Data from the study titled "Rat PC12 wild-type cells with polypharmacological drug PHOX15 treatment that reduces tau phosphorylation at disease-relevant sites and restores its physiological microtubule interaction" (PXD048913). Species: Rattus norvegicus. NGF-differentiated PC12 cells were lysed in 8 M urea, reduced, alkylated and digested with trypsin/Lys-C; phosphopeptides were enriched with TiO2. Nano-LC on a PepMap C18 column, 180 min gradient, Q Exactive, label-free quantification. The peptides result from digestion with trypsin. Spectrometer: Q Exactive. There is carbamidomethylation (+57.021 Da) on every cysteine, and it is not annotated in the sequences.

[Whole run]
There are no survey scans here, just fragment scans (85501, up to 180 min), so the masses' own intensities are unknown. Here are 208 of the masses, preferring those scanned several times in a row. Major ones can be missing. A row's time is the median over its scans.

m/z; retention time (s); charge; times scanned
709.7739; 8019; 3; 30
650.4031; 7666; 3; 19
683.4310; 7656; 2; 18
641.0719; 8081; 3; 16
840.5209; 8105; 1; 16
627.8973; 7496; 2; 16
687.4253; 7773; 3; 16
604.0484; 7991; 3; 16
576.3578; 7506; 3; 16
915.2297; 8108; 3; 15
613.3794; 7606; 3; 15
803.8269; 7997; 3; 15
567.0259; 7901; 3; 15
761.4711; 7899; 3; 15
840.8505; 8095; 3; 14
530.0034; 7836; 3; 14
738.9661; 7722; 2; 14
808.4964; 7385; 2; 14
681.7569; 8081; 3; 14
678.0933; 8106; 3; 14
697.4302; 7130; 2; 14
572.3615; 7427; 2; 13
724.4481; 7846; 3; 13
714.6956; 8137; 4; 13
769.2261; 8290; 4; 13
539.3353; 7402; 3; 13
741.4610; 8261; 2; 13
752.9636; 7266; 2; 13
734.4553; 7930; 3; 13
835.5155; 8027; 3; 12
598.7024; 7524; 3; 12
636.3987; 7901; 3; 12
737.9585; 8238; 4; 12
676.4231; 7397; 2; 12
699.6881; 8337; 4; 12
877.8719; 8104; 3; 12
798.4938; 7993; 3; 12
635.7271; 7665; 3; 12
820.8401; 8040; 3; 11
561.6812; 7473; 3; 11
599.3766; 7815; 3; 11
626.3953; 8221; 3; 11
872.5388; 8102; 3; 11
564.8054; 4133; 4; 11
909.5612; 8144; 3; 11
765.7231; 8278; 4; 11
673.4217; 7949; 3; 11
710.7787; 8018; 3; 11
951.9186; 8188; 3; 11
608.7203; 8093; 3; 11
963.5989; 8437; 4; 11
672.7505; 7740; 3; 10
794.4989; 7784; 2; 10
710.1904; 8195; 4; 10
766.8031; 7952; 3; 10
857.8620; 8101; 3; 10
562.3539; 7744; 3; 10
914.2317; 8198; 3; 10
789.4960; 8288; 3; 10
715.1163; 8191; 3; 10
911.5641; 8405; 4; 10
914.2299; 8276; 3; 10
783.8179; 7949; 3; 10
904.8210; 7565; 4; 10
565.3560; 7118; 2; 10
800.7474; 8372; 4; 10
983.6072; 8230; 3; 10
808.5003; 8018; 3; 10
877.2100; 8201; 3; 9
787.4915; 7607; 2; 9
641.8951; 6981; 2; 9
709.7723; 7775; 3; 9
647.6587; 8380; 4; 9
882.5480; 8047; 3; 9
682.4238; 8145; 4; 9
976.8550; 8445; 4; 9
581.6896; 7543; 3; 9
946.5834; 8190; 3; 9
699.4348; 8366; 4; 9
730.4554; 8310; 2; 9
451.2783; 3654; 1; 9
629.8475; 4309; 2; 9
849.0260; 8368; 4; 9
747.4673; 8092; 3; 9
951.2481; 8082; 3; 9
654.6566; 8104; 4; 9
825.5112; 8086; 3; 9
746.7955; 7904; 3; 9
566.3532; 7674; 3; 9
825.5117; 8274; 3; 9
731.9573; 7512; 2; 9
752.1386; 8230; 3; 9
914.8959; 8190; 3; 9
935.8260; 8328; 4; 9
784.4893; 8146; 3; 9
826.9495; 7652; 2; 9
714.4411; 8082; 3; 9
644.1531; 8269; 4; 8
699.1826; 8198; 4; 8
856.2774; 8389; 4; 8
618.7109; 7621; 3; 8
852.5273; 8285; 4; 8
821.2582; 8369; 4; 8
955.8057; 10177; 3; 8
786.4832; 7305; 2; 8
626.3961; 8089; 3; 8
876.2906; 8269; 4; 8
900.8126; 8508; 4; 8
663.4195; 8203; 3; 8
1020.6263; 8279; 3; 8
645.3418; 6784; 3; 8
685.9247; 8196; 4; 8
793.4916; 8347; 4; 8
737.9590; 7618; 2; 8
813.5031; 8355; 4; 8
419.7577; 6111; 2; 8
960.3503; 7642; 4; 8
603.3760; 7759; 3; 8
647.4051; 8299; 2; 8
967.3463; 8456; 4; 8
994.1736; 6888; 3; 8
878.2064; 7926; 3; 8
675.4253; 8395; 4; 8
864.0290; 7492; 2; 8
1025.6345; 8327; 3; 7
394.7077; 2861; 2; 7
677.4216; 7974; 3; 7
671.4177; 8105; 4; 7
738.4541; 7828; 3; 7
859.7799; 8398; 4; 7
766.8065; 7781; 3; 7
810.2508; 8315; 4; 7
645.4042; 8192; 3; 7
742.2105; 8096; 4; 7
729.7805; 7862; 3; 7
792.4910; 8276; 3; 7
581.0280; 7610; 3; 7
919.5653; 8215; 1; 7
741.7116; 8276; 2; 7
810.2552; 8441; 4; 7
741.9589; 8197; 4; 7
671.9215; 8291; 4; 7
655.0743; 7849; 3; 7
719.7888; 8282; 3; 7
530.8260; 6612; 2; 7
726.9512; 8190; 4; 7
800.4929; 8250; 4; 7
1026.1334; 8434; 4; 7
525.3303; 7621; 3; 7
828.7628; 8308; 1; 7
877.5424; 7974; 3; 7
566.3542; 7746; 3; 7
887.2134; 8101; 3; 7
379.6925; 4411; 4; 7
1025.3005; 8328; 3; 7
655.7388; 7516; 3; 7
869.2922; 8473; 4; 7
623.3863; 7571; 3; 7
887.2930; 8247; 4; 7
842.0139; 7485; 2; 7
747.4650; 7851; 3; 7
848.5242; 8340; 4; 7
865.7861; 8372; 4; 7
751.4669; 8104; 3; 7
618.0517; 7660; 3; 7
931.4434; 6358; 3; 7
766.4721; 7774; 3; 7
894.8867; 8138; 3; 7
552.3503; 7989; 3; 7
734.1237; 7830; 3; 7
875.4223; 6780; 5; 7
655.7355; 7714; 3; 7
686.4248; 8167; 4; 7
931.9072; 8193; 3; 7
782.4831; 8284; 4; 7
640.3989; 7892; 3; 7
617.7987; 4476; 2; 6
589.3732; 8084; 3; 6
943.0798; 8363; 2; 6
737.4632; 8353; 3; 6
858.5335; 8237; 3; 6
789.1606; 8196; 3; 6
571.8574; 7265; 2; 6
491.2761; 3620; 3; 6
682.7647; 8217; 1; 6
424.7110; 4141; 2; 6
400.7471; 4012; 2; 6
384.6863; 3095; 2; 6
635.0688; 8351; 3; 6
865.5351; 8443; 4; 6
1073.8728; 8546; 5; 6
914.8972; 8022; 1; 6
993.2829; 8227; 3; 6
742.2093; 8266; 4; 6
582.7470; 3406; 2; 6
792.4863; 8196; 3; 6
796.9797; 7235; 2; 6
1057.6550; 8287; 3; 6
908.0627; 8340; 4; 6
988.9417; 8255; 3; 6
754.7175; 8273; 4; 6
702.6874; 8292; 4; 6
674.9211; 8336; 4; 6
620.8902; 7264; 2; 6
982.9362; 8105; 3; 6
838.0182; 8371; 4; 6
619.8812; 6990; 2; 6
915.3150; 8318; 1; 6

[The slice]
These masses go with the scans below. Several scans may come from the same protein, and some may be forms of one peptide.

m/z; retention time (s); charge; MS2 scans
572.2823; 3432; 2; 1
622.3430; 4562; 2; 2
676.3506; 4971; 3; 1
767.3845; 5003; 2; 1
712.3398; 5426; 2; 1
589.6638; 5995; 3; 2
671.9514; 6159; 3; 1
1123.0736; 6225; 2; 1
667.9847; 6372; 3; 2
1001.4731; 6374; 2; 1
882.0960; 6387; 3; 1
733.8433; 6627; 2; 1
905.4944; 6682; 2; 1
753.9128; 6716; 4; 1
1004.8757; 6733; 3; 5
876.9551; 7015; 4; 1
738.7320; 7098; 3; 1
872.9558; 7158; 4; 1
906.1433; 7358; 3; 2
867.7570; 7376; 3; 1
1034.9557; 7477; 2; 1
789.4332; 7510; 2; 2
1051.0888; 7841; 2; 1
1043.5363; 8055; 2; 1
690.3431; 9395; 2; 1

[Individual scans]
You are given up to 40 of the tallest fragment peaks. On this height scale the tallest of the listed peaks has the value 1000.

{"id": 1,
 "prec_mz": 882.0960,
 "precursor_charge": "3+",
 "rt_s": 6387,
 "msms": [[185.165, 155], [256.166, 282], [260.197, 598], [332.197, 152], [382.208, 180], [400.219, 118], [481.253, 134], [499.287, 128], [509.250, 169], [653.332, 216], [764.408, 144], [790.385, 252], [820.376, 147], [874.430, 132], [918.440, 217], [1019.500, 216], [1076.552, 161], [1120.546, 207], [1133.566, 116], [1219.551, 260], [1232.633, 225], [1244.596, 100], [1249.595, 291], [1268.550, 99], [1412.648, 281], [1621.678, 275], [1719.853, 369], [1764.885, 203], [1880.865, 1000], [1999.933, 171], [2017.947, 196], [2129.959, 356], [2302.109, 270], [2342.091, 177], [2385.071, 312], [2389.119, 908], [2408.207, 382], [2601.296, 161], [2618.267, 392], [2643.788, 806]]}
Labelled peaks:
m/z 260.20: y2 +IK
m/z 653.33: y5 +FMD
m/z 790.39: y6 +H
m/z 918.44: y7 +Q
m/z 1019.50: y8 +T
m/z 1120.55: y9 +T
m/z 1249.60: y10 +E
m/z 1412.65: y11 +Y
m/z 1880.87: y17
m/z 2017.95: y18 +H
m/z 2302.11: y21 +GVQ
m/z 2389.12: y22 +S
m/z 1244.60: y23++ +V
m/z 256.17: b2 +(carb)-LV
m/z 400.22: b4 +SG
m/z 499.29: b5 +V
m/z 764.41: b7 +QH
m/z 1076.55: b11
m/z 1133.57: b12 +G
m/z 1232.63: b13 +V
m/z 2385.07: b22
m/z 1999.93: y18-H2O
m/z 382.21: b4-H2O
Shortlist:
  (carb)-LVSGVQHPGSAGVYETTQHFMDIK, 0.85
  another sequence or form, 0.15

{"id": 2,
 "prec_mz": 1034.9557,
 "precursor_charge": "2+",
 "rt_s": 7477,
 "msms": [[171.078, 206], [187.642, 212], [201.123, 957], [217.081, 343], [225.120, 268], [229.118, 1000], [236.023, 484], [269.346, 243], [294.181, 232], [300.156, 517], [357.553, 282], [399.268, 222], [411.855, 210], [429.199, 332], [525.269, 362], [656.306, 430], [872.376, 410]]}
Labelled peaks:
m/z 294.18: y2 +FK
m/z 525.27: y5 +GSS
m/z 656.31: y6 +M
m/z 872.38: y8 +SE
m/z 229.12: b2 +DL
m/z 300.16: b3 +A
m/z 429.20: b4 +E
m/z 201.12: a2
m/z 217.08: int SE
Shortlist:
  DLAEFSELEYSEMGSSFK, 0.90

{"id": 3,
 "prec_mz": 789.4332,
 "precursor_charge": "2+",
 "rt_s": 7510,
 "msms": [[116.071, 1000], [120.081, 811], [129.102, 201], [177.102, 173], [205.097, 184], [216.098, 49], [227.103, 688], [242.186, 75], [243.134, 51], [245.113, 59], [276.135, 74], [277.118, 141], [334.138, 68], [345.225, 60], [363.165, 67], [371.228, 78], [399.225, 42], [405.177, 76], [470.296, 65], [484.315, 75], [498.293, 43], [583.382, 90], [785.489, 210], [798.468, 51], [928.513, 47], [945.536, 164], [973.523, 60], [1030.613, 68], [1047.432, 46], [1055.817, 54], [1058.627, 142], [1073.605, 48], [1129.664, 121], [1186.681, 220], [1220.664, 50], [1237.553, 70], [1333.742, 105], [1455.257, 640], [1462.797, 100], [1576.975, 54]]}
Labelled peaks:
m/z 116.07: y1 +P
m/z 245.11: y2 +E
m/z 242.19: b2 +LK
m/z 371.23: b3 +E
m/z 484.32: b4 +I
m/z 583.38: b5 +V
m/z 798.47: b7 +TN
m/z 945.54: b8 +F
m/z 1058.63: b9 +L
m/z 1129.66: b10 +A
m/z 1186.68: b11 +G
m/z 1333.74: b12 +F
m/z 1462.80: b13 +E
m/z 227.10: y2-H2O
m/z 928.51: b8-NH3
m/z 177.10: int GF-CO
m/z 205.10: int GF
m/z 216.10: int TN
m/z 243.13: int EI
m/z 276.14: int AGF
m/z 277.12: int FE
m/z 334.14: int GFE
m/z 363.17: int TNF
m/z 405.18: int AGFE
m/z 470.30: int KEIV
m/z 120.08: Imm-F
Shortlist:
  LKEIVTNFLAGFEP, 0.99

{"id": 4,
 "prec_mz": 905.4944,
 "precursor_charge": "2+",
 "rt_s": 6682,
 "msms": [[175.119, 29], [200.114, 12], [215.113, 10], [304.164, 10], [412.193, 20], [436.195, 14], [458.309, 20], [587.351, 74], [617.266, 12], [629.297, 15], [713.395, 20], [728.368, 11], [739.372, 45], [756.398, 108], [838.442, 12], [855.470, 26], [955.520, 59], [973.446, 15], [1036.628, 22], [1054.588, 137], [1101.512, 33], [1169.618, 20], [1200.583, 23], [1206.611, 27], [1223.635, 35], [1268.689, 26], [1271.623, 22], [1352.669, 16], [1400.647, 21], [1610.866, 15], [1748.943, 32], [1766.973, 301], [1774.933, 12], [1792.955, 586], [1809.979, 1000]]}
Labelled peaks:
m/z 175.12: y1 +R
m/z 458.31: y4 +LLG
m/z 587.35: y5 +E
m/z 955.52: y9
m/z 1054.59: y10 +V
m/z 1169.62: y11 +D
m/z 1268.69: y12 +V
m/z 1610.87: y16
m/z 200.11: b1 +(carb)-R
m/z 756.40: b7
m/z 855.47: b8 +V
m/z 1223.64: b12
m/z 1352.67: b13 +E
m/z 215.11: y2-NH3
m/z 412.19: b4-NH3
m/z 739.37: b7-NH3
m/z 838.44: b8-NH3
m/z 1206.61: b12-NH3
m/z 1809.98: p
Shortlist:
  (carb)-RTGAIVDVPVGDELLGR, 0.90

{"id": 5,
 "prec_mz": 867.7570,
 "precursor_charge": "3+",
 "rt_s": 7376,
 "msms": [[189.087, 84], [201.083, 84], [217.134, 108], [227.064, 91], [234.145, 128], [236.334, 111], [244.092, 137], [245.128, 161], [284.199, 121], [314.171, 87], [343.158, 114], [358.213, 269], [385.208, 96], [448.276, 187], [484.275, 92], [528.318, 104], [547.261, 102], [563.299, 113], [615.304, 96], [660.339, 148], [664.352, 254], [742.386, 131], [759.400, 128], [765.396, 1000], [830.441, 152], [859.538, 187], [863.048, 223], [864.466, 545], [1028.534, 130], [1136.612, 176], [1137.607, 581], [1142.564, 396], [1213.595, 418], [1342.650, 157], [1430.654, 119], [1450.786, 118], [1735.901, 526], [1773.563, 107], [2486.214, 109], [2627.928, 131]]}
Labelled peaks:
m/z 234.15: y2 +SK
m/z 448.28: y4 +TL
m/z 563.30: y5 +D
m/z 664.35: y6 +T
m/z 765.40: y7 +T
m/z 864.47: y8 +V
m/z 1142.56: y10 +DY
m/z 1213.60: y11 +A
m/z 1342.65: y12 +E
m/z 189.09: b2 +TS
m/z 547.26: b5 +NPF
m/z 660.34: b6 +L
m/z 759.40: b7 +V
m/z 830.44: b8 +A
m/z 742.39: b7-NH3
m/z 217.13: int PF-CO
m/z 244.09: int QD
m/z 245.13: int PF
m/z 284.20: int LVA
m/z 358.21: int PFL
m/z 528.32: int PFLVA
Shortlist:
  TSNPFLVAVQDSEADYVTTDTLSK, 0.99

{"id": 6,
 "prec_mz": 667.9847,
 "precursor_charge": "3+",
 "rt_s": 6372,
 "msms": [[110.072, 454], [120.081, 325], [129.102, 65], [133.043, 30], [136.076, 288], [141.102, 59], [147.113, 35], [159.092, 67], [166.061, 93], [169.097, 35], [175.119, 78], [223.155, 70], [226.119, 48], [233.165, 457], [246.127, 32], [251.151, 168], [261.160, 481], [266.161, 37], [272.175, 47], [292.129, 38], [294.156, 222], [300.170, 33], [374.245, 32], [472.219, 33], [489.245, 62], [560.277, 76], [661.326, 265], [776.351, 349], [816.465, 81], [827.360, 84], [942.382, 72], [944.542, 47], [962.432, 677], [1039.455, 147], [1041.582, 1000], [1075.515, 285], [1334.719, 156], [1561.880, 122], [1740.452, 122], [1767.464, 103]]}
Labelled peaks:
m/z 175.12: y1 +R
m/z 827.36: y6
m/z 942.38: y7 +D
m/z 1039.46: y8 +P
m/z 292.13: b2 +YQ
m/z 133.04: Imm-C(cam)
m/z 136.08: Imm-Y
Shortlist:
  YQLNLPAYPDTECVYR, 0.90
Probable co-eluting peptide: FLIWDTAGQER, charge 2, m/z 668.34; its peaks: b2 261.16, b3 374.25, y4 489.25, y5 560.28, y6 661.33, y7 776.35, y8 962.43, y9 1075.52

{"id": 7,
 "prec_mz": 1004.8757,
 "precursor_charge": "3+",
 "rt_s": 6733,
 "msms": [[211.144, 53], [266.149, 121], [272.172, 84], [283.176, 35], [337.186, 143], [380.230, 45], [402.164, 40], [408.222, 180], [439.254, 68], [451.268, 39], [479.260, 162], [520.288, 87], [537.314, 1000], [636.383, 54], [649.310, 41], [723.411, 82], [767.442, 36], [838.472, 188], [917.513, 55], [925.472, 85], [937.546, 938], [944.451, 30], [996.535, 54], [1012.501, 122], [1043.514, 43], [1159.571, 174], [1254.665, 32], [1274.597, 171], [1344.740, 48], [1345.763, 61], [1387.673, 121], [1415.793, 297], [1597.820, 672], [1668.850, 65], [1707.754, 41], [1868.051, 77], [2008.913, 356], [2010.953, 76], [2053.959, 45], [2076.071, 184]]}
Labelled peaks:
m/z 272.17: y2 +PR
m/z 537.31: y5 +PPA
m/z 636.38: y6 +V
m/z 723.41: y7 +S
m/z 925.47: y9 +SD
m/z 1012.50: y10 +S
m/z 1159.57: y11 +F
m/z 1274.60: y12 +D
m/z 1387.67: y13 +L
m/z 1597.82: y15 +PL
m/z 1668.85: y16 +A
m/z 2076.07: y21
m/z 767.44: b9
m/z 838.47: b10 +A
m/z 937.55: b11 +V
m/z 1344.74: b16
m/z 1415.79: b17 +A
m/z 520.29: y5-NH3
m/z 408.22: b5-NH3
m/z 211.14: int PL
m/z 266.15: int PPA
m/z 337.19: int PPAA
m/z 439.25: int PLLD
m/z 479.26: int PPAAAA
Shortlist:
  KPAAGLSAAAVPPAAAAPLLDFSSDSVPPAPR, 0.90

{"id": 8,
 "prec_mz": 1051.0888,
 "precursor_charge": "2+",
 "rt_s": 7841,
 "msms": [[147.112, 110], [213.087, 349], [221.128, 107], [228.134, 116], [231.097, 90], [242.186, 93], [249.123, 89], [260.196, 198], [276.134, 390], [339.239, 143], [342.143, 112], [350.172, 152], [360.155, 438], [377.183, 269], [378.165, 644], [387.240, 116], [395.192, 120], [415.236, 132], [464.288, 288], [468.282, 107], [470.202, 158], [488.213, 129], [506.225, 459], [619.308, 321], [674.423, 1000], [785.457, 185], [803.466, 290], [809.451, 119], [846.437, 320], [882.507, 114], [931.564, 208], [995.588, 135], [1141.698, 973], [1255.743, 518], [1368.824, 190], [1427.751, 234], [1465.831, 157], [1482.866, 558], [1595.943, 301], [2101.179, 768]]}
Labelled peaks:
m/z 147.11: y1 +K
m/z 260.20: y2 +I
m/z 464.29: y4 +GF
m/z 674.42: y6 +PL
m/z 803.47: y7 +E
m/z 931.56: y8 +K
m/z 1141.70: y10 +PL
m/z 1255.74: y11 +N
m/z 1368.82: y12 +L
m/z 1482.87: y13 +N
m/z 1595.94: y14 +I
m/z 231.10: b2 +(ac)-ST
m/z 378.17: b3 +F
m/z 506.23: b4 +Q
m/z 619.31: b5 +I
m/z 846.44: b7 +NL
m/z 1427.75: b12
m/z 242.19: y2-H2O
m/z 785.46: y7-H2O
m/z 1465.83: y13-NH3
m/z 213.09: b2-H2O
m/z 360.16: b3-H2O
m/z 488.21: b4-H2O
m/z 350.17: a3
m/z 2101.18: p
m/z 221.13: int TF-CO
m/z 228.13: int IN
m/z 249.12: int TF
m/z 276.13: int FQ
m/z 339.24: int PLK
m/z 377.18: int TFQ
m/z 415.24: int PLGF
m/z 468.28: int PLKE
Shortlist:
  (ac)-STFQINLNPLKEPLGFIK, 0.99

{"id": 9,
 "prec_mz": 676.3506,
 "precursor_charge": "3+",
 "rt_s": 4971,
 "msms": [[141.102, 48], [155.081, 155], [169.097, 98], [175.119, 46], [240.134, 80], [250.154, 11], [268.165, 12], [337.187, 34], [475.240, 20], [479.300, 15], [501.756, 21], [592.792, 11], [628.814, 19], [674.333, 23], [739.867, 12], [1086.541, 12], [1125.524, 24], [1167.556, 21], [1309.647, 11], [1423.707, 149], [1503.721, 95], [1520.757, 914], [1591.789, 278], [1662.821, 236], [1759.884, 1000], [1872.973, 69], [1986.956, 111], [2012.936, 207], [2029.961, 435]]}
Labelled peaks:
m/z 175.12: y1 +R
m/z 592.79: y9++
m/z 1423.71: y12 +PAA
m/z 1520.76: y13 +P
m/z 1591.79: y14 +A
m/z 1662.82: y15 +A
m/z 1759.88: y16 +P
m/z 1872.97: y17 +L
m/z 155.08: b2 +GP
m/z 268.17: b3 +L
m/z 1167.56: y9-NH3
m/z 1503.72: y13-NH3
m/z 250.15: b3-H2O
m/z 141.10: int PA-CO
m/z 169.10: int PA
m/z 240.13: int PAA
m/z 337.19: int PAAP
Shortlist:
  GPLPAAPPAAPERQPSWER, 0.99

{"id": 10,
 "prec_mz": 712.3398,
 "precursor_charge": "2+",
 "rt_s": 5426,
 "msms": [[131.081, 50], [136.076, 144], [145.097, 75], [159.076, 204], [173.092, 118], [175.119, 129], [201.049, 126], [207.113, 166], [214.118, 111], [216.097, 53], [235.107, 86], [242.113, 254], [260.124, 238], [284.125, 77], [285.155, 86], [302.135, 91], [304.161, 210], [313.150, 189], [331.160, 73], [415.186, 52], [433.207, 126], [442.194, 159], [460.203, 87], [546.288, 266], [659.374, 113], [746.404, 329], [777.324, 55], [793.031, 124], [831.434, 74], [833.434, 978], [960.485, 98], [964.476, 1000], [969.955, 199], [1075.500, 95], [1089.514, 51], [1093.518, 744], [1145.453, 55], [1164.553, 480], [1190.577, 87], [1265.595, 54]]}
Labelled peaks:
m/z 175.12: y1 +R
m/z 304.16: y2 +E
m/z 433.21: y3 +E
m/z 546.29: y4 +L
m/z 659.37: y5 +I
m/z 746.40: y6 +S
m/z 833.43: y7 +S
m/z 964.48: y8 +M
m/z 1093.52: y9 +E
m/z 1164.55: y10 +A
m/z 1265.60: y11 +T
m/z 159.08: b2 +TG
m/z 260.12: b3 +T
m/z 331.16: b4 +A
m/z 460.20: b5 +E
m/z 1075.50: y9-H2O
m/z 242.11: b3-H2O
m/z 313.15: b4-H2O
m/z 442.19: b5-H2O
m/z 131.08: a2
m/z 145.10: int TA-CO
m/z 173.09: int TA
m/z 284.13: int TAE-H2O
m/z 302.14: int TAE
Shortlist:
  TGTAEMSSILEER, 0.99

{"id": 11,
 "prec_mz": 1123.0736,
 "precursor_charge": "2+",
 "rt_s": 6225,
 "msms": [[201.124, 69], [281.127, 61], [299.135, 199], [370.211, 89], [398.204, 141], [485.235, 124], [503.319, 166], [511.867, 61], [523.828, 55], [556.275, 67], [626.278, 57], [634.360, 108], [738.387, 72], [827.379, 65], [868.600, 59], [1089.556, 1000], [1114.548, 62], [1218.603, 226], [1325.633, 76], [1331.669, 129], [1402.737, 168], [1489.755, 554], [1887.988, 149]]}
Labelled peaks:
m/z 503.32: y5
m/z 634.36: y6 +M
m/z 1089.56: y10
m/z 1218.60: y11 +E
m/z 1402.74: y13 +AL
m/z 1489.76: y14 +S
m/z 1114.55: p-NH3++
m/z 201.12: int SI
m/z 281.13: int PSN-H2O
m/z 299.14: int PSN
m/z 398.20: int PSNV
m/z 485.24: int PSNVS
m/z 556.28: int PSNVSA
Shortlist:
  ASISPSNVSALEPQTEMGSIVK, 0.90

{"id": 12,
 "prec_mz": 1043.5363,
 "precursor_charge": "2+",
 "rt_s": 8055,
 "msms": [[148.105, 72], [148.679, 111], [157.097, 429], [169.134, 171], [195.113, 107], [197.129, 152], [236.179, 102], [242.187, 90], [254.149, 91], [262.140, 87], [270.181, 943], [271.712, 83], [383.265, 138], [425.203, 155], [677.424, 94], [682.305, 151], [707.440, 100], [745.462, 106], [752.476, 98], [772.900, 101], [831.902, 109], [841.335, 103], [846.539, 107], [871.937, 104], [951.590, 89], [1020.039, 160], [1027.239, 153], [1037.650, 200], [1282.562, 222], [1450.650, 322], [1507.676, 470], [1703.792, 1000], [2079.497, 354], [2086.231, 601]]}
Labelled peaks:
m/z 262.14: y2 +DK
m/z 425.20: y3 +Y
m/z 682.31: y5 +EQ
m/z 1282.56: y11
m/z 1450.65: y13 +PA
m/z 1507.68: y14 +G
m/z 1703.79: y16 +PV
m/z 157.10: b1 +(carb)-L
m/z 270.18: b2 +I
m/z 383.27: b3 +L
m/z 242.19: a2
m/z 169.13: int PV-CO
m/z 197.13: int PV
m/z 254.15: int PVG
Shortlist:
  (carb)-LILPVGPAGGNQMLEQYDK, 0.85
  another sequence or form, 0.15

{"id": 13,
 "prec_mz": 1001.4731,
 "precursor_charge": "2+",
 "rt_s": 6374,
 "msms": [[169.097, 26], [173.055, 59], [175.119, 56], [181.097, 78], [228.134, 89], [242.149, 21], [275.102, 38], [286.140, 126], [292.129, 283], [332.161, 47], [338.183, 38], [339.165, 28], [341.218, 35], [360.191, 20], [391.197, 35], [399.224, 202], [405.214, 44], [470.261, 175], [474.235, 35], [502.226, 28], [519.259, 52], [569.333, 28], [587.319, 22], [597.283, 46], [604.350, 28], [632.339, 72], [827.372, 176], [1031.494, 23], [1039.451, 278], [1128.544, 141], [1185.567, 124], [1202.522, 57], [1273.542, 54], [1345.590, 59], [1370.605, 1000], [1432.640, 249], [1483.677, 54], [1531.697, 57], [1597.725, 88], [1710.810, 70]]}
Same neutral mass as scan 6, at another charge and at about the same time. Shared peaks include scan 6's b2, y1, y6 and y8.
Labelled peaks:
m/z 175.12: y1 +R
m/z 338.18: y2 +Y
m/z 597.28: y4 +CV
m/z 827.37: y6 +TE
m/z 1039.45: y8 +PD
m/z 1202.52: y9 +Y
m/z 1273.54: y10 +A
m/z 1370.61: y11 +P
m/z 1483.68: y12 +L
m/z 1597.73: y13 +N
m/z 1710.81: y14 +L
m/z 292.13: b2 +YQ
m/z 405.21: b3 +L
m/z 519.26: b4 +N
m/z 632.34: b5 +L
m/z 275.10: b2-NH3
m/z 502.23: b4-NH3
m/z 604.35: a5
m/z 169.10: int PA
m/z 228.13: int LN
m/z 242.15: int QL
m/z 332.16: int PAY
m/z 341.22: int LNL
Shortlist:
  YQLNLPAYPDTECVYR, 0.99

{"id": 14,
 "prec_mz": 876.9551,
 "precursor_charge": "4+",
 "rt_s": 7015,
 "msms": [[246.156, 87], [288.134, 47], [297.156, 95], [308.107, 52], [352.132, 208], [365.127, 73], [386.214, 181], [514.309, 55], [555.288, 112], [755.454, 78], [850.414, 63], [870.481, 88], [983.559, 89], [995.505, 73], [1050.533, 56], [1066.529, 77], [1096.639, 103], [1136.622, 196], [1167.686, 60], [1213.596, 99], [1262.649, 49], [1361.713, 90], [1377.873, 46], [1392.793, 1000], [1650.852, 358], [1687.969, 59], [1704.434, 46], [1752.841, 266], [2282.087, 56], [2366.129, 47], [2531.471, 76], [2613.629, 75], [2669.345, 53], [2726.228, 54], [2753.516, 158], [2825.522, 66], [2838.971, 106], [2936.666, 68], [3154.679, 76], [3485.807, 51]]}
Labelled peaks:
m/z 386.21: y4
m/z 514.31: y5 +K
m/z 755.45: y7 +QL
m/z 870.48: y8 +D
m/z 983.56: y9 +I
m/z 1096.64: y10 +L
m/z 1167.69: y11 +A
m/z 1392.79: y13 +PQ
m/z 1687.97: y16 +PVV
m/z 2753.52: y27
m/z 1650.85: y32++
m/z 352.13: b3 +M(ox)GF
m/z 288.13: b3-CH4SO
m/z 297.16: int PQA
Shortlist:
  M(ox)GFAEEAPYDAIHVGAAAPVVPQALIDQLKPGGR, 0.90

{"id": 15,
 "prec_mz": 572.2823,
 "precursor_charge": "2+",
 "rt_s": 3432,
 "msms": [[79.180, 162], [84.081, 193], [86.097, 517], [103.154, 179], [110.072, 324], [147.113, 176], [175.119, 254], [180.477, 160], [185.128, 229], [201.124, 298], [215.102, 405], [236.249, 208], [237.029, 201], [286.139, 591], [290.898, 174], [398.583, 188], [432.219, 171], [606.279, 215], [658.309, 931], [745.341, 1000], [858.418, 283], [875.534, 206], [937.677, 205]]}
Labelled peaks:
m/z 175.12: y1 +R
m/z 432.22: y4 +GEA
m/z 658.31: y6 +PE
m/z 745.34: y7 +S
m/z 858.42: y8 +L
m/z 215.10: b2 +VD
m/z 286.14: b3 +A
m/z 185.13: int AL
m/z 201.12: int LS
m/z 86.10: Imm-L/I
Shortlist:
  VDALSPEGEAR, 0.90

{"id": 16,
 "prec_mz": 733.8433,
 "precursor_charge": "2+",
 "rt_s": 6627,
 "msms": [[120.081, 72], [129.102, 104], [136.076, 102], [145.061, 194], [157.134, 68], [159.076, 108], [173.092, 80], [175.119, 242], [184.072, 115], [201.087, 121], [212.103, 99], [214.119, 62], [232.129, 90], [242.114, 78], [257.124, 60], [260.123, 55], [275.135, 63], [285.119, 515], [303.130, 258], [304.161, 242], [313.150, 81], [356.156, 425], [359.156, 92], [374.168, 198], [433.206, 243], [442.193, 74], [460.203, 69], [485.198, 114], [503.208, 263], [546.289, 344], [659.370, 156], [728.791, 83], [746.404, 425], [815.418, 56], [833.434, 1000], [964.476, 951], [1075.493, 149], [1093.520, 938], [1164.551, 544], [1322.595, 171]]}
Compared with scan 10, the neutral mass is about 43.01 Da heavier. The peaks in common include scan 10's y3, y4, y5, y6, y7, y8, y9 and y10. Shifted by that mass: that scan's b3 to 303.13, b4 to 374.17, b5 to 503.21.
Labelled peaks:
m/z 175.12: y1 +R
m/z 304.16: y2 +E
m/z 433.21: y3 +E
m/z 546.29: y4 +L
m/z 659.37: y5 +I
m/z 746.40: y6 +S
m/z 833.43: y7 +S
m/z 964.48: y8 +M
m/z 1093.52: y9 +E
m/z 1164.55: y10 +A
m/z 145.06: b1 +(carb)-T
m/z 303.13: b3 +GT
m/z 374.17: b4 +A
m/z 503.21: b5 +E
m/z 815.42: y7-H2O
m/z 184.07: b2-H2O
m/z 285.12: b3-H2O
m/z 356.16: b4-H2O
m/z 485.20: b5-H2O
m/z 275.14: a3
m/z 159.08: int GT
m/z 173.09: int TA
m/z 201.09: int AE
m/z 359.16: int GTAE
Shortlist:
  (carb)-TGTAEMSSILEER, 0.90

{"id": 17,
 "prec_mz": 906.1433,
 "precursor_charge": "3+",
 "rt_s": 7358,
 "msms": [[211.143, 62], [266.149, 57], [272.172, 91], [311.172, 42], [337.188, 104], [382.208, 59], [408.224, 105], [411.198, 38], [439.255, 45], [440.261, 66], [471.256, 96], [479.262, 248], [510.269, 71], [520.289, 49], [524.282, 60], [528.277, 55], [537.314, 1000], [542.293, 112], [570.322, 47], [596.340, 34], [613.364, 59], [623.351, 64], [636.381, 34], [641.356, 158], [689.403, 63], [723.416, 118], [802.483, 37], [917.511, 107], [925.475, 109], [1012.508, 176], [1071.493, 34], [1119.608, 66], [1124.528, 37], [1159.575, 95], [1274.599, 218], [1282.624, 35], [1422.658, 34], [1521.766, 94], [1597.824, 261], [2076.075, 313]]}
Compared with scan 7, the neutral mass is about 296.20 Da lighter. The peaks in common include scan 7's y6, y7, y9, y10, y11, y12, y15 and y21. Shifted by that mass: that scan's b9 to 471.26 (b6 here), b11 to 641.36 (b8 here), b17 to 1119.61 (b14 here).
Labelled peaks:
m/z 272.17: y2 +PR
m/z 440.26: y4 +PA
m/z 537.31: y5 +P
m/z 636.38: y6 +V
m/z 723.42: y7 +S
m/z 925.48: y9 +SD
m/z 1012.51: y10 +S
m/z 1159.58: y11 +F
m/z 1274.60: y12 +D
m/z 1597.82: y15 +PLL
m/z 2076.08: y21
m/z 471.26: b6
m/z 542.29: b7 +A
m/z 641.36: b8 +V
m/z 1119.61: b14
m/z 520.29: y5-NH3
m/z 311.17: b4-H2O
m/z 382.21: b5-H2O
m/z 524.28: b7-H2O
m/z 623.35: b8-H2O
m/z 613.36: a8
m/z 211.14: int PL
m/z 266.15: int PPA
m/z 337.19: int PPAA
m/z 408.22: int PPAAA
m/z 439.26: int PLLD
m/z 479.26: int PPAAAA
Shortlist:
  AGLSAAAVPPAAAAPLLDFSSDSVPPAPR, 0.90

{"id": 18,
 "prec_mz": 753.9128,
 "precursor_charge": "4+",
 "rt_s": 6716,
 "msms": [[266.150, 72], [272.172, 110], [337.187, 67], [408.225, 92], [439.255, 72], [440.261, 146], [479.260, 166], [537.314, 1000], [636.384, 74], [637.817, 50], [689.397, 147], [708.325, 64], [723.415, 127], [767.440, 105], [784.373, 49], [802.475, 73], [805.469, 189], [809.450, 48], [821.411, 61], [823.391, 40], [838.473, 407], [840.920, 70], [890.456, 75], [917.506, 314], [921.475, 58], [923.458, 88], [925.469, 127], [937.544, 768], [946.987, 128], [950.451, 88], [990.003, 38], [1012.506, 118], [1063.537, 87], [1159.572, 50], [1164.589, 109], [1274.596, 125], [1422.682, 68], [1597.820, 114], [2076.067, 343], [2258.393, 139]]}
The same neutral mass as scan 7, at another charge and at about the same time. The peaks in common include scan 7's y6, y7, y9, y10, y11, y12, y15 and y21.
Labelled peaks:
m/z 272.17: y2 +PR
m/z 440.26: y4 +PA
m/z 537.31: y5 +P
m/z 636.38: y6 +V
m/z 723.42: y7 +S
m/z 925.47: y9 +SD
m/z 1012.51: y10 +S
m/z 1159.57: y11 +F
m/z 1274.60: y12 +D
m/z 1597.82: y15 +PLL
m/z 990.00: y20++
m/z 2076.07: y21 +P
m/z 767.44: b9
m/z 838.47: b10 +A
m/z 937.54: b11 +V
m/z 821.41: y8-NH3
m/z 408.23: b5-NH3
m/z 266.15: int PPA
m/z 337.19: int PPAA
m/z 439.26: int PLLD
m/z 479.26: int PPAAAA
Shortlist:
  KPAAGLSAAAVPPAAAAPLLDFSSDSVPPAPR, 0.90

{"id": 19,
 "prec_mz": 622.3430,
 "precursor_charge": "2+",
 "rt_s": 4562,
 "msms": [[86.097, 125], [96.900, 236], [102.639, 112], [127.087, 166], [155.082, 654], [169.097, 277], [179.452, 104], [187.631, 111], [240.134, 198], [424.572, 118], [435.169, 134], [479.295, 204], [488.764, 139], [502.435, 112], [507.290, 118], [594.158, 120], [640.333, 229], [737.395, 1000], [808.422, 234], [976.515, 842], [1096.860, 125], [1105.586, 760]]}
Relative to scan 9, this peptide measures about 783.36 Da lighter. The peaks in common include that scan's b2. Moved by the same mass: scan 9's y12 to 640.33 (y6 here), y13 to 737.40 (y7 here), y14 to 808.42 (y8 here), y16 to 976.52 (y10 here).
Labelled peaks:
m/z 640.33: y6
m/z 737.40: y7 +P
m/z 808.42: y8 +A
m/z 976.52: y10 +PA
m/z 488.76: y10++
m/z 155.08: b2 +GP
m/z 507.29: b6
m/z 127.09: a2
m/z 479.30: a6
m/z 169.10: int PA
m/z 240.13: int PAA
m/z 86.10: Imm-L/I
Shortlist:
  GPLPAAPPAAPER, 0.90

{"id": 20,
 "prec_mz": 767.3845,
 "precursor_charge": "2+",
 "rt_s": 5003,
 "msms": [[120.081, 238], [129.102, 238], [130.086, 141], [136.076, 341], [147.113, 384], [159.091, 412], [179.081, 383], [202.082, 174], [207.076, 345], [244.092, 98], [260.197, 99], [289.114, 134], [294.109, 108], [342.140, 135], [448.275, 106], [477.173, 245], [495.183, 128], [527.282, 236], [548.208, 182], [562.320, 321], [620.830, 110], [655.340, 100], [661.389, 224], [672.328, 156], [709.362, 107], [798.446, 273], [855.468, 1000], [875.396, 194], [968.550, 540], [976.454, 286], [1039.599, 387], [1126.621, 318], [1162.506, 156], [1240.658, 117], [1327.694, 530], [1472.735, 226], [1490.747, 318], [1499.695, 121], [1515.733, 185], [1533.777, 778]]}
Labelled peaks:
m/z 147.11: y1 +K
m/z 260.20: y2 +I
m/z 448.28: y4 +ST
m/z 562.32: y5 +N
m/z 661.39: y6 +V
m/z 798.45: y7 +H
m/z 855.47: y8 +G
m/z 968.55: y9 +L
m/z 1039.60: y10 +A
m/z 1126.62: y11 +S
m/z 1240.66: y12 +N
m/z 620.83: y12++
m/z 1327.69: y13 +S
m/z 207.08: b1 +(carb)-Y
m/z 294.11: b2 +S
m/z 495.18: b4 +NS
m/z 129.10: y1-H2O
m/z 130.09: y1-NH3
m/z 655.34: y13-H2O++
m/z 477.17: b4-H2O
m/z 548.21: b5-H2O
m/z 179.08: a1
m/z 202.08: int SN
m/z 289.11: int SNS
m/z 136.08: Imm-Y
Shortlist:
  (carb)-YSNSALGHVNSTIK, 0.85
  another sequence or form, 0.15

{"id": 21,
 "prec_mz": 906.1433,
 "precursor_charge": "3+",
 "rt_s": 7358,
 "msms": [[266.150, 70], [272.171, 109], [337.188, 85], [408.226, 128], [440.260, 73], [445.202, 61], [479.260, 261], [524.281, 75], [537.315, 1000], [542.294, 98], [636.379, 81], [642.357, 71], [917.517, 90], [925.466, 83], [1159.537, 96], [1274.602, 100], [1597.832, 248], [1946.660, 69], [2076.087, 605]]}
The same precursor as scan 17 and at about the same time. Shared peaks include that scan's y2, y4, y5, y6, y9, y12, y15 and y21.
Labelled peaks:
m/z 272.17: y2 +PR
m/z 440.26: y4 +PA
m/z 537.32: y5 +P
m/z 636.38: y6 +V
m/z 925.47: y9 +SDS
m/z 1274.60: y12 +DFS
m/z 1597.83: y15 +PLL
m/z 2076.09: y21
m/z 542.29: b7
m/z 524.28: b7-H2O
m/z 266.15: int PPA
m/z 337.19: int PPAA
m/z 408.23: int PPAAA
m/z 479.26: int PPAAAA
Shortlist:
  AGLSAAAVPPAAAAPLLDFSSDSVPPAPR, 0.90

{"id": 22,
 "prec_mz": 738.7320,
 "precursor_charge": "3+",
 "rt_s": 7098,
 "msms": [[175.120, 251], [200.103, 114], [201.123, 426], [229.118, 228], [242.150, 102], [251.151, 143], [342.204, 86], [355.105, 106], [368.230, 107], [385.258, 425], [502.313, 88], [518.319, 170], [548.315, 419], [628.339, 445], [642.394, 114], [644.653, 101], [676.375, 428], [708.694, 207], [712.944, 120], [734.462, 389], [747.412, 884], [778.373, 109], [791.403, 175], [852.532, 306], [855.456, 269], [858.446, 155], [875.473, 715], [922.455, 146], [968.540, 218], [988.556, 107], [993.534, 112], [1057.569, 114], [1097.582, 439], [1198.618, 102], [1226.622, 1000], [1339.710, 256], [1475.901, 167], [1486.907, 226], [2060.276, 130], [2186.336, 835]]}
Labelled peaks:
m/z 175.12: y1 +R
m/z 385.26: y3 +PI
m/z 548.32: y4 +Y
m/z 676.38: y5 +Q
m/z 747.41: y6 +A
m/z 875.47: y7 +Q
m/z 988.56: y8 +L
m/z 993.53: y16++
m/z 229.12: b2 +DI
m/z 342.20: b3 +I
m/z 855.46: b7
m/z 968.54: b8 +L
m/z 1097.58: b9 +E
m/z 1226.62: b10 +E
m/z 1339.71: b11 +L
m/z 368.23: y3-NH3
m/z 858.45: y7-NH3
m/z 201.12: a2
m/z 200.10: int QA
m/z 242.15: int LQ
Shortlist:
  DIILREDLEELQAQYPIR, 0.99

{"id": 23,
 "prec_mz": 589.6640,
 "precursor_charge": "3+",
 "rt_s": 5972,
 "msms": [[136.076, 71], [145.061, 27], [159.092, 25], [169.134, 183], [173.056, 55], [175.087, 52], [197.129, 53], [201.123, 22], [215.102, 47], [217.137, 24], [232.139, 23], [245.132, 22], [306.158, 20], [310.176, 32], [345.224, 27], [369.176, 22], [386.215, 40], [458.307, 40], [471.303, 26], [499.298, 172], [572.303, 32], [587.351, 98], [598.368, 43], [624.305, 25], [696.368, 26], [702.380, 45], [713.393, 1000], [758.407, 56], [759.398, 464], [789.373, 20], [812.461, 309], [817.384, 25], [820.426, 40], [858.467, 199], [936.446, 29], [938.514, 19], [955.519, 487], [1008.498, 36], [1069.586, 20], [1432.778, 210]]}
Against scan 4, this peptide measures about 43.00 Da lighter. The peaks in common include that scan's y4, y5 and y9. Shifted by that mass: scan 4's b7 to 713.39, b8 to 812.46.
Labelled peaks:
m/z 232.14: y2 +GR
m/z 345.22: y3 +L
m/z 458.31: y4 +L
m/z 587.35: y5 +E
m/z 702.38: y6 +D
m/z 759.40: y7 +G
m/z 858.47: y8 +V
m/z 955.52: y9 +P
m/z 386.22: b4
m/z 499.30: b5 +I
m/z 598.37: b6 +V
m/z 713.39: b7 +D
m/z 812.46: b8 +V
m/z 696.37: b7-NH3
m/z 471.30: a5
m/z 145.06: int GD-CO
m/z 169.13: int VP-CO
m/z 173.06: int GD
m/z 197.13: int VP
m/z 215.10: int VD
m/z 369.18: int PVGD
Shortlist:
  RTGAIVDVPVGDELLGR, 0.99

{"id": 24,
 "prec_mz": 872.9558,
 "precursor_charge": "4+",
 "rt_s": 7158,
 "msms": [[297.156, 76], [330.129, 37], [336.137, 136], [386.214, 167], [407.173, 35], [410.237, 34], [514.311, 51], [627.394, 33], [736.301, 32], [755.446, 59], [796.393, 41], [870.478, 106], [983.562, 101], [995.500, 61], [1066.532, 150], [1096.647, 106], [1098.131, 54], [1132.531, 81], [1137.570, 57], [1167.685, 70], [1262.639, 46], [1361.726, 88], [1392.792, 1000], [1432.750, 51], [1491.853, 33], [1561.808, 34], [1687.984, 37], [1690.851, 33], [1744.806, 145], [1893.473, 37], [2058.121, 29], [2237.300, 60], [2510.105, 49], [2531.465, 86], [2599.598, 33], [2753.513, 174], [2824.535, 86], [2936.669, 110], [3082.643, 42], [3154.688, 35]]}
Against scan 14, this peptide measures about 16.00 Da lighter. Shared peaks include that scan's y7, y8, y9, y10, y11, y13, y16 and y27. Shifted by that mass: scan 14's b3 to 336.14.
Labelled peaks:
m/z 386.21: y4
m/z 514.31: y5 +K
m/z 627.39: y6 +L
m/z 755.45: y7 +Q
m/z 870.48: y8 +D
m/z 983.56: y9 +I
m/z 1096.65: y10 +L
m/z 1167.69: y11 +A
m/z 1392.79: y13 +PQ
m/z 1491.85: y14 +V
m/z 1687.98: y16 +PV
m/z 2753.51: y27
m/z 2824.54: y28 +A
m/z 3082.64: y30 +EE
m/z 336.14: b3 +MGF
m/z 407.17: b4 +A
m/z 736.30: b7 +EEA
m/z 297.16: int PQA
m/z 330.13: int AEE
m/z 410.24: int PQAL
Shortlist:
  MGFAEEAPYDAIHVGAAAPVVPQALIDQLKPGGR, 0.90

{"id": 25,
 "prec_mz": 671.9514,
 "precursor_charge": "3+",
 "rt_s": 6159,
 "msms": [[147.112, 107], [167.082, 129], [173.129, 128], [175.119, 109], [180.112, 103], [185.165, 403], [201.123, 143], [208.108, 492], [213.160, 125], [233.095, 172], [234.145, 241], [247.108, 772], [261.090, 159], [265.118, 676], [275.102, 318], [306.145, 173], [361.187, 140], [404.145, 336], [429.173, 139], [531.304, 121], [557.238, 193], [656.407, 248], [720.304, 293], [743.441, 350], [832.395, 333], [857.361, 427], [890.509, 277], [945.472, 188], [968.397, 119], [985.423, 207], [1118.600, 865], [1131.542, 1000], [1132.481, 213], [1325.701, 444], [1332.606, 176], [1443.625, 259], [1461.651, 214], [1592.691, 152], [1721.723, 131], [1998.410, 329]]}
Labelled peaks:
m/z 147.11: y1 +K
m/z 234.15: y2 +S
m/z 557.24: y4 +CY
m/z 720.30: y5 +Y
m/z 857.36: y6 +H
m/z 985.42: y7 +Q
m/z 1132.48: y8 +F
m/z 1332.61: y10 +SL
m/z 1461.65: y11 +E
m/z 1592.69: y12 +M
m/z 1721.72: y13 +E
m/z 968.40: y7-NH3
m/z 1443.63: y11-H2O
m/z 275.10: b2-H2O
m/z 404.15: b3-H2O
m/z 265.12: a2
Shortlist:
  EYEMESLFQHYCYSK, 0.99

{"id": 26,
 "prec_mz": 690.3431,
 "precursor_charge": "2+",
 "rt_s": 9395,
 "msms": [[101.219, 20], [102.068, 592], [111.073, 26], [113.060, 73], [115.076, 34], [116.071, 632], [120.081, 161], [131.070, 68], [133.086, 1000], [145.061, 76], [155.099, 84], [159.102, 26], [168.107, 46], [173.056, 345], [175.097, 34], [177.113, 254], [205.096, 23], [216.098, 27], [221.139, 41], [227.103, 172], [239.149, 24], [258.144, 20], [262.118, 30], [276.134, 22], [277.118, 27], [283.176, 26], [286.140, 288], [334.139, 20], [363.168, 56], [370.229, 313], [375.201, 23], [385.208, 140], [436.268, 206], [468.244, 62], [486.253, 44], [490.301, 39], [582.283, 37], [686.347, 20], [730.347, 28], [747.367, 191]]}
Compared with scan 3, this peptide measures about 198.18 Da lighter. Shared peaks include that scan's y1. Shifted by that mass: that scan's b4 to 286.14 (b2 here), b5 to 385.21 (b3 here), b8 to 747.37 (b6 here).
Labelled peaks:
m/z 116.07: y1 +P
m/z 173.06: b1 +(carb)-E
m/z 286.14: b2 +I
m/z 385.21: b3 +V
m/z 486.25: b4 +T
m/z 747.37: b6 +NF
m/z 227.10: y2-H2O
m/z 468.24: b4-H2O
m/z 582.28: b5-H2O
m/z 730.35: b6-NH3
m/z 145.06: a1
m/z 258.14: a2
m/z 205.10: int GF
m/z 216.10: int TN
m/z 262.12: int NF
m/z 276.13: int AGF
m/z 277.12: int FE
m/z 334.14: int GFE
m/z 363.17: int TNF
m/z 375.20: int NFL
m/z 120.08: Imm-F
Shortlist:
  (carb)-EIVTNFLAGFEP, 0.90

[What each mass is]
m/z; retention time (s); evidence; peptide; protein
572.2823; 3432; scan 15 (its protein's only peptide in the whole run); VDALSPEGEAR; Cgref1 (rests on one peptide)
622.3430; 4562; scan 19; GPLPAAPPAAPER; Rtn4
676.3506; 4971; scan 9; GPLPAAPPAAPERQPSWER; Rtn4
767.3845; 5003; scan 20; (carb)-YSNSALGHVNSTIK; Rtn4
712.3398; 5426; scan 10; TGTAEMSSILEER; Atp5f1a
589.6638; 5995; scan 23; RTGAIVDVPVGDELLGR; Atp5f1a
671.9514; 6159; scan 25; EYEMESLFQHYCYSK; Pepd
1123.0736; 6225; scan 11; ASISPSNVSALEPQTEMGSIVK; Rtn4
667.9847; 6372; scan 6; YQLNLPAYPDTECVYR; Naxe
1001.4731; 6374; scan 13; YQLNLPAYPDTECVYR; Naxe
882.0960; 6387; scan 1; (carb)-LVSGVQHPGSAGVYETTQHFMDIK; Lman1
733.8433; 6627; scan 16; (carb)-TGTAEMSSILEER; Atp5f1a
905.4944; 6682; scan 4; (carb)-RTGAIVDVPVGDELLGR; Atp5f1a
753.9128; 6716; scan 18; KPAAGLSAAAVPPAAAAPLLDFSSDSVPPAPR; Rtn4
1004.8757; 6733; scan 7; KPAAGLSAAAVPPAAAAPLLDFSSDSVPPAPR; Rtn4
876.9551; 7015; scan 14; M(ox)GFAEEAPYDAIHVGAAAPVVPQALIDQLKPGGR; Pcmt1
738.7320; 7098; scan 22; DIILREDLEELQAQYPIR; Cyb5r1
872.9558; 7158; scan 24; MGFAEEAPYDAIHVGAAAPVVPQALIDQLKPGGR; Pcmt1
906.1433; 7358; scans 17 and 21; AGLSAAAVPPAAAAPLLDFSSDSVPPAPR; Rtn4
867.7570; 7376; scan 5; TSNPFLVAVQDSEADYVTTDTLSK; Rtn4
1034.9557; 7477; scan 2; DLAEFSELEYSEMGSSFK; Rtn4
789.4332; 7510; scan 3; LKEIVTNFLAGFEP; Atp5f1a
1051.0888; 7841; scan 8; (ac)-STFQINLNPLKEPLGFIK; Sypl
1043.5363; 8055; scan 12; (carb)-LILPVGPAGGNQMLEQYDK; Pcmt1
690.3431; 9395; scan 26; (carb)-EIVTNFLAGFEP; Atp5f1a

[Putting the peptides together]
- Scans 2, 5, 7, 9, 11, 17, 18, 19, 20 and 21: 8 peptides of Reticulon-4 (Rtn4, Q9JK11). These scans cover residues 60-110, 276-293, 491-514, 919-940 and 1062-1075 of its 1163 residues.
- Scans 3, 4, 10, 16, 23 and 26: 4 peptides of ATP synthase F(1) complex subunit alpha, mitochondrial (Atp5f1a, P15999). These scans cover residues 46-58, 133-149 and 540-553 of its 553 residues.
- Scans 12, 14 and 24: 2 peptides of Protein-L-isoaspartate(D-aspartate) O-methyltransferase (Pcmt1, P22062). These scans cover residues 145-197 of its 227 residues.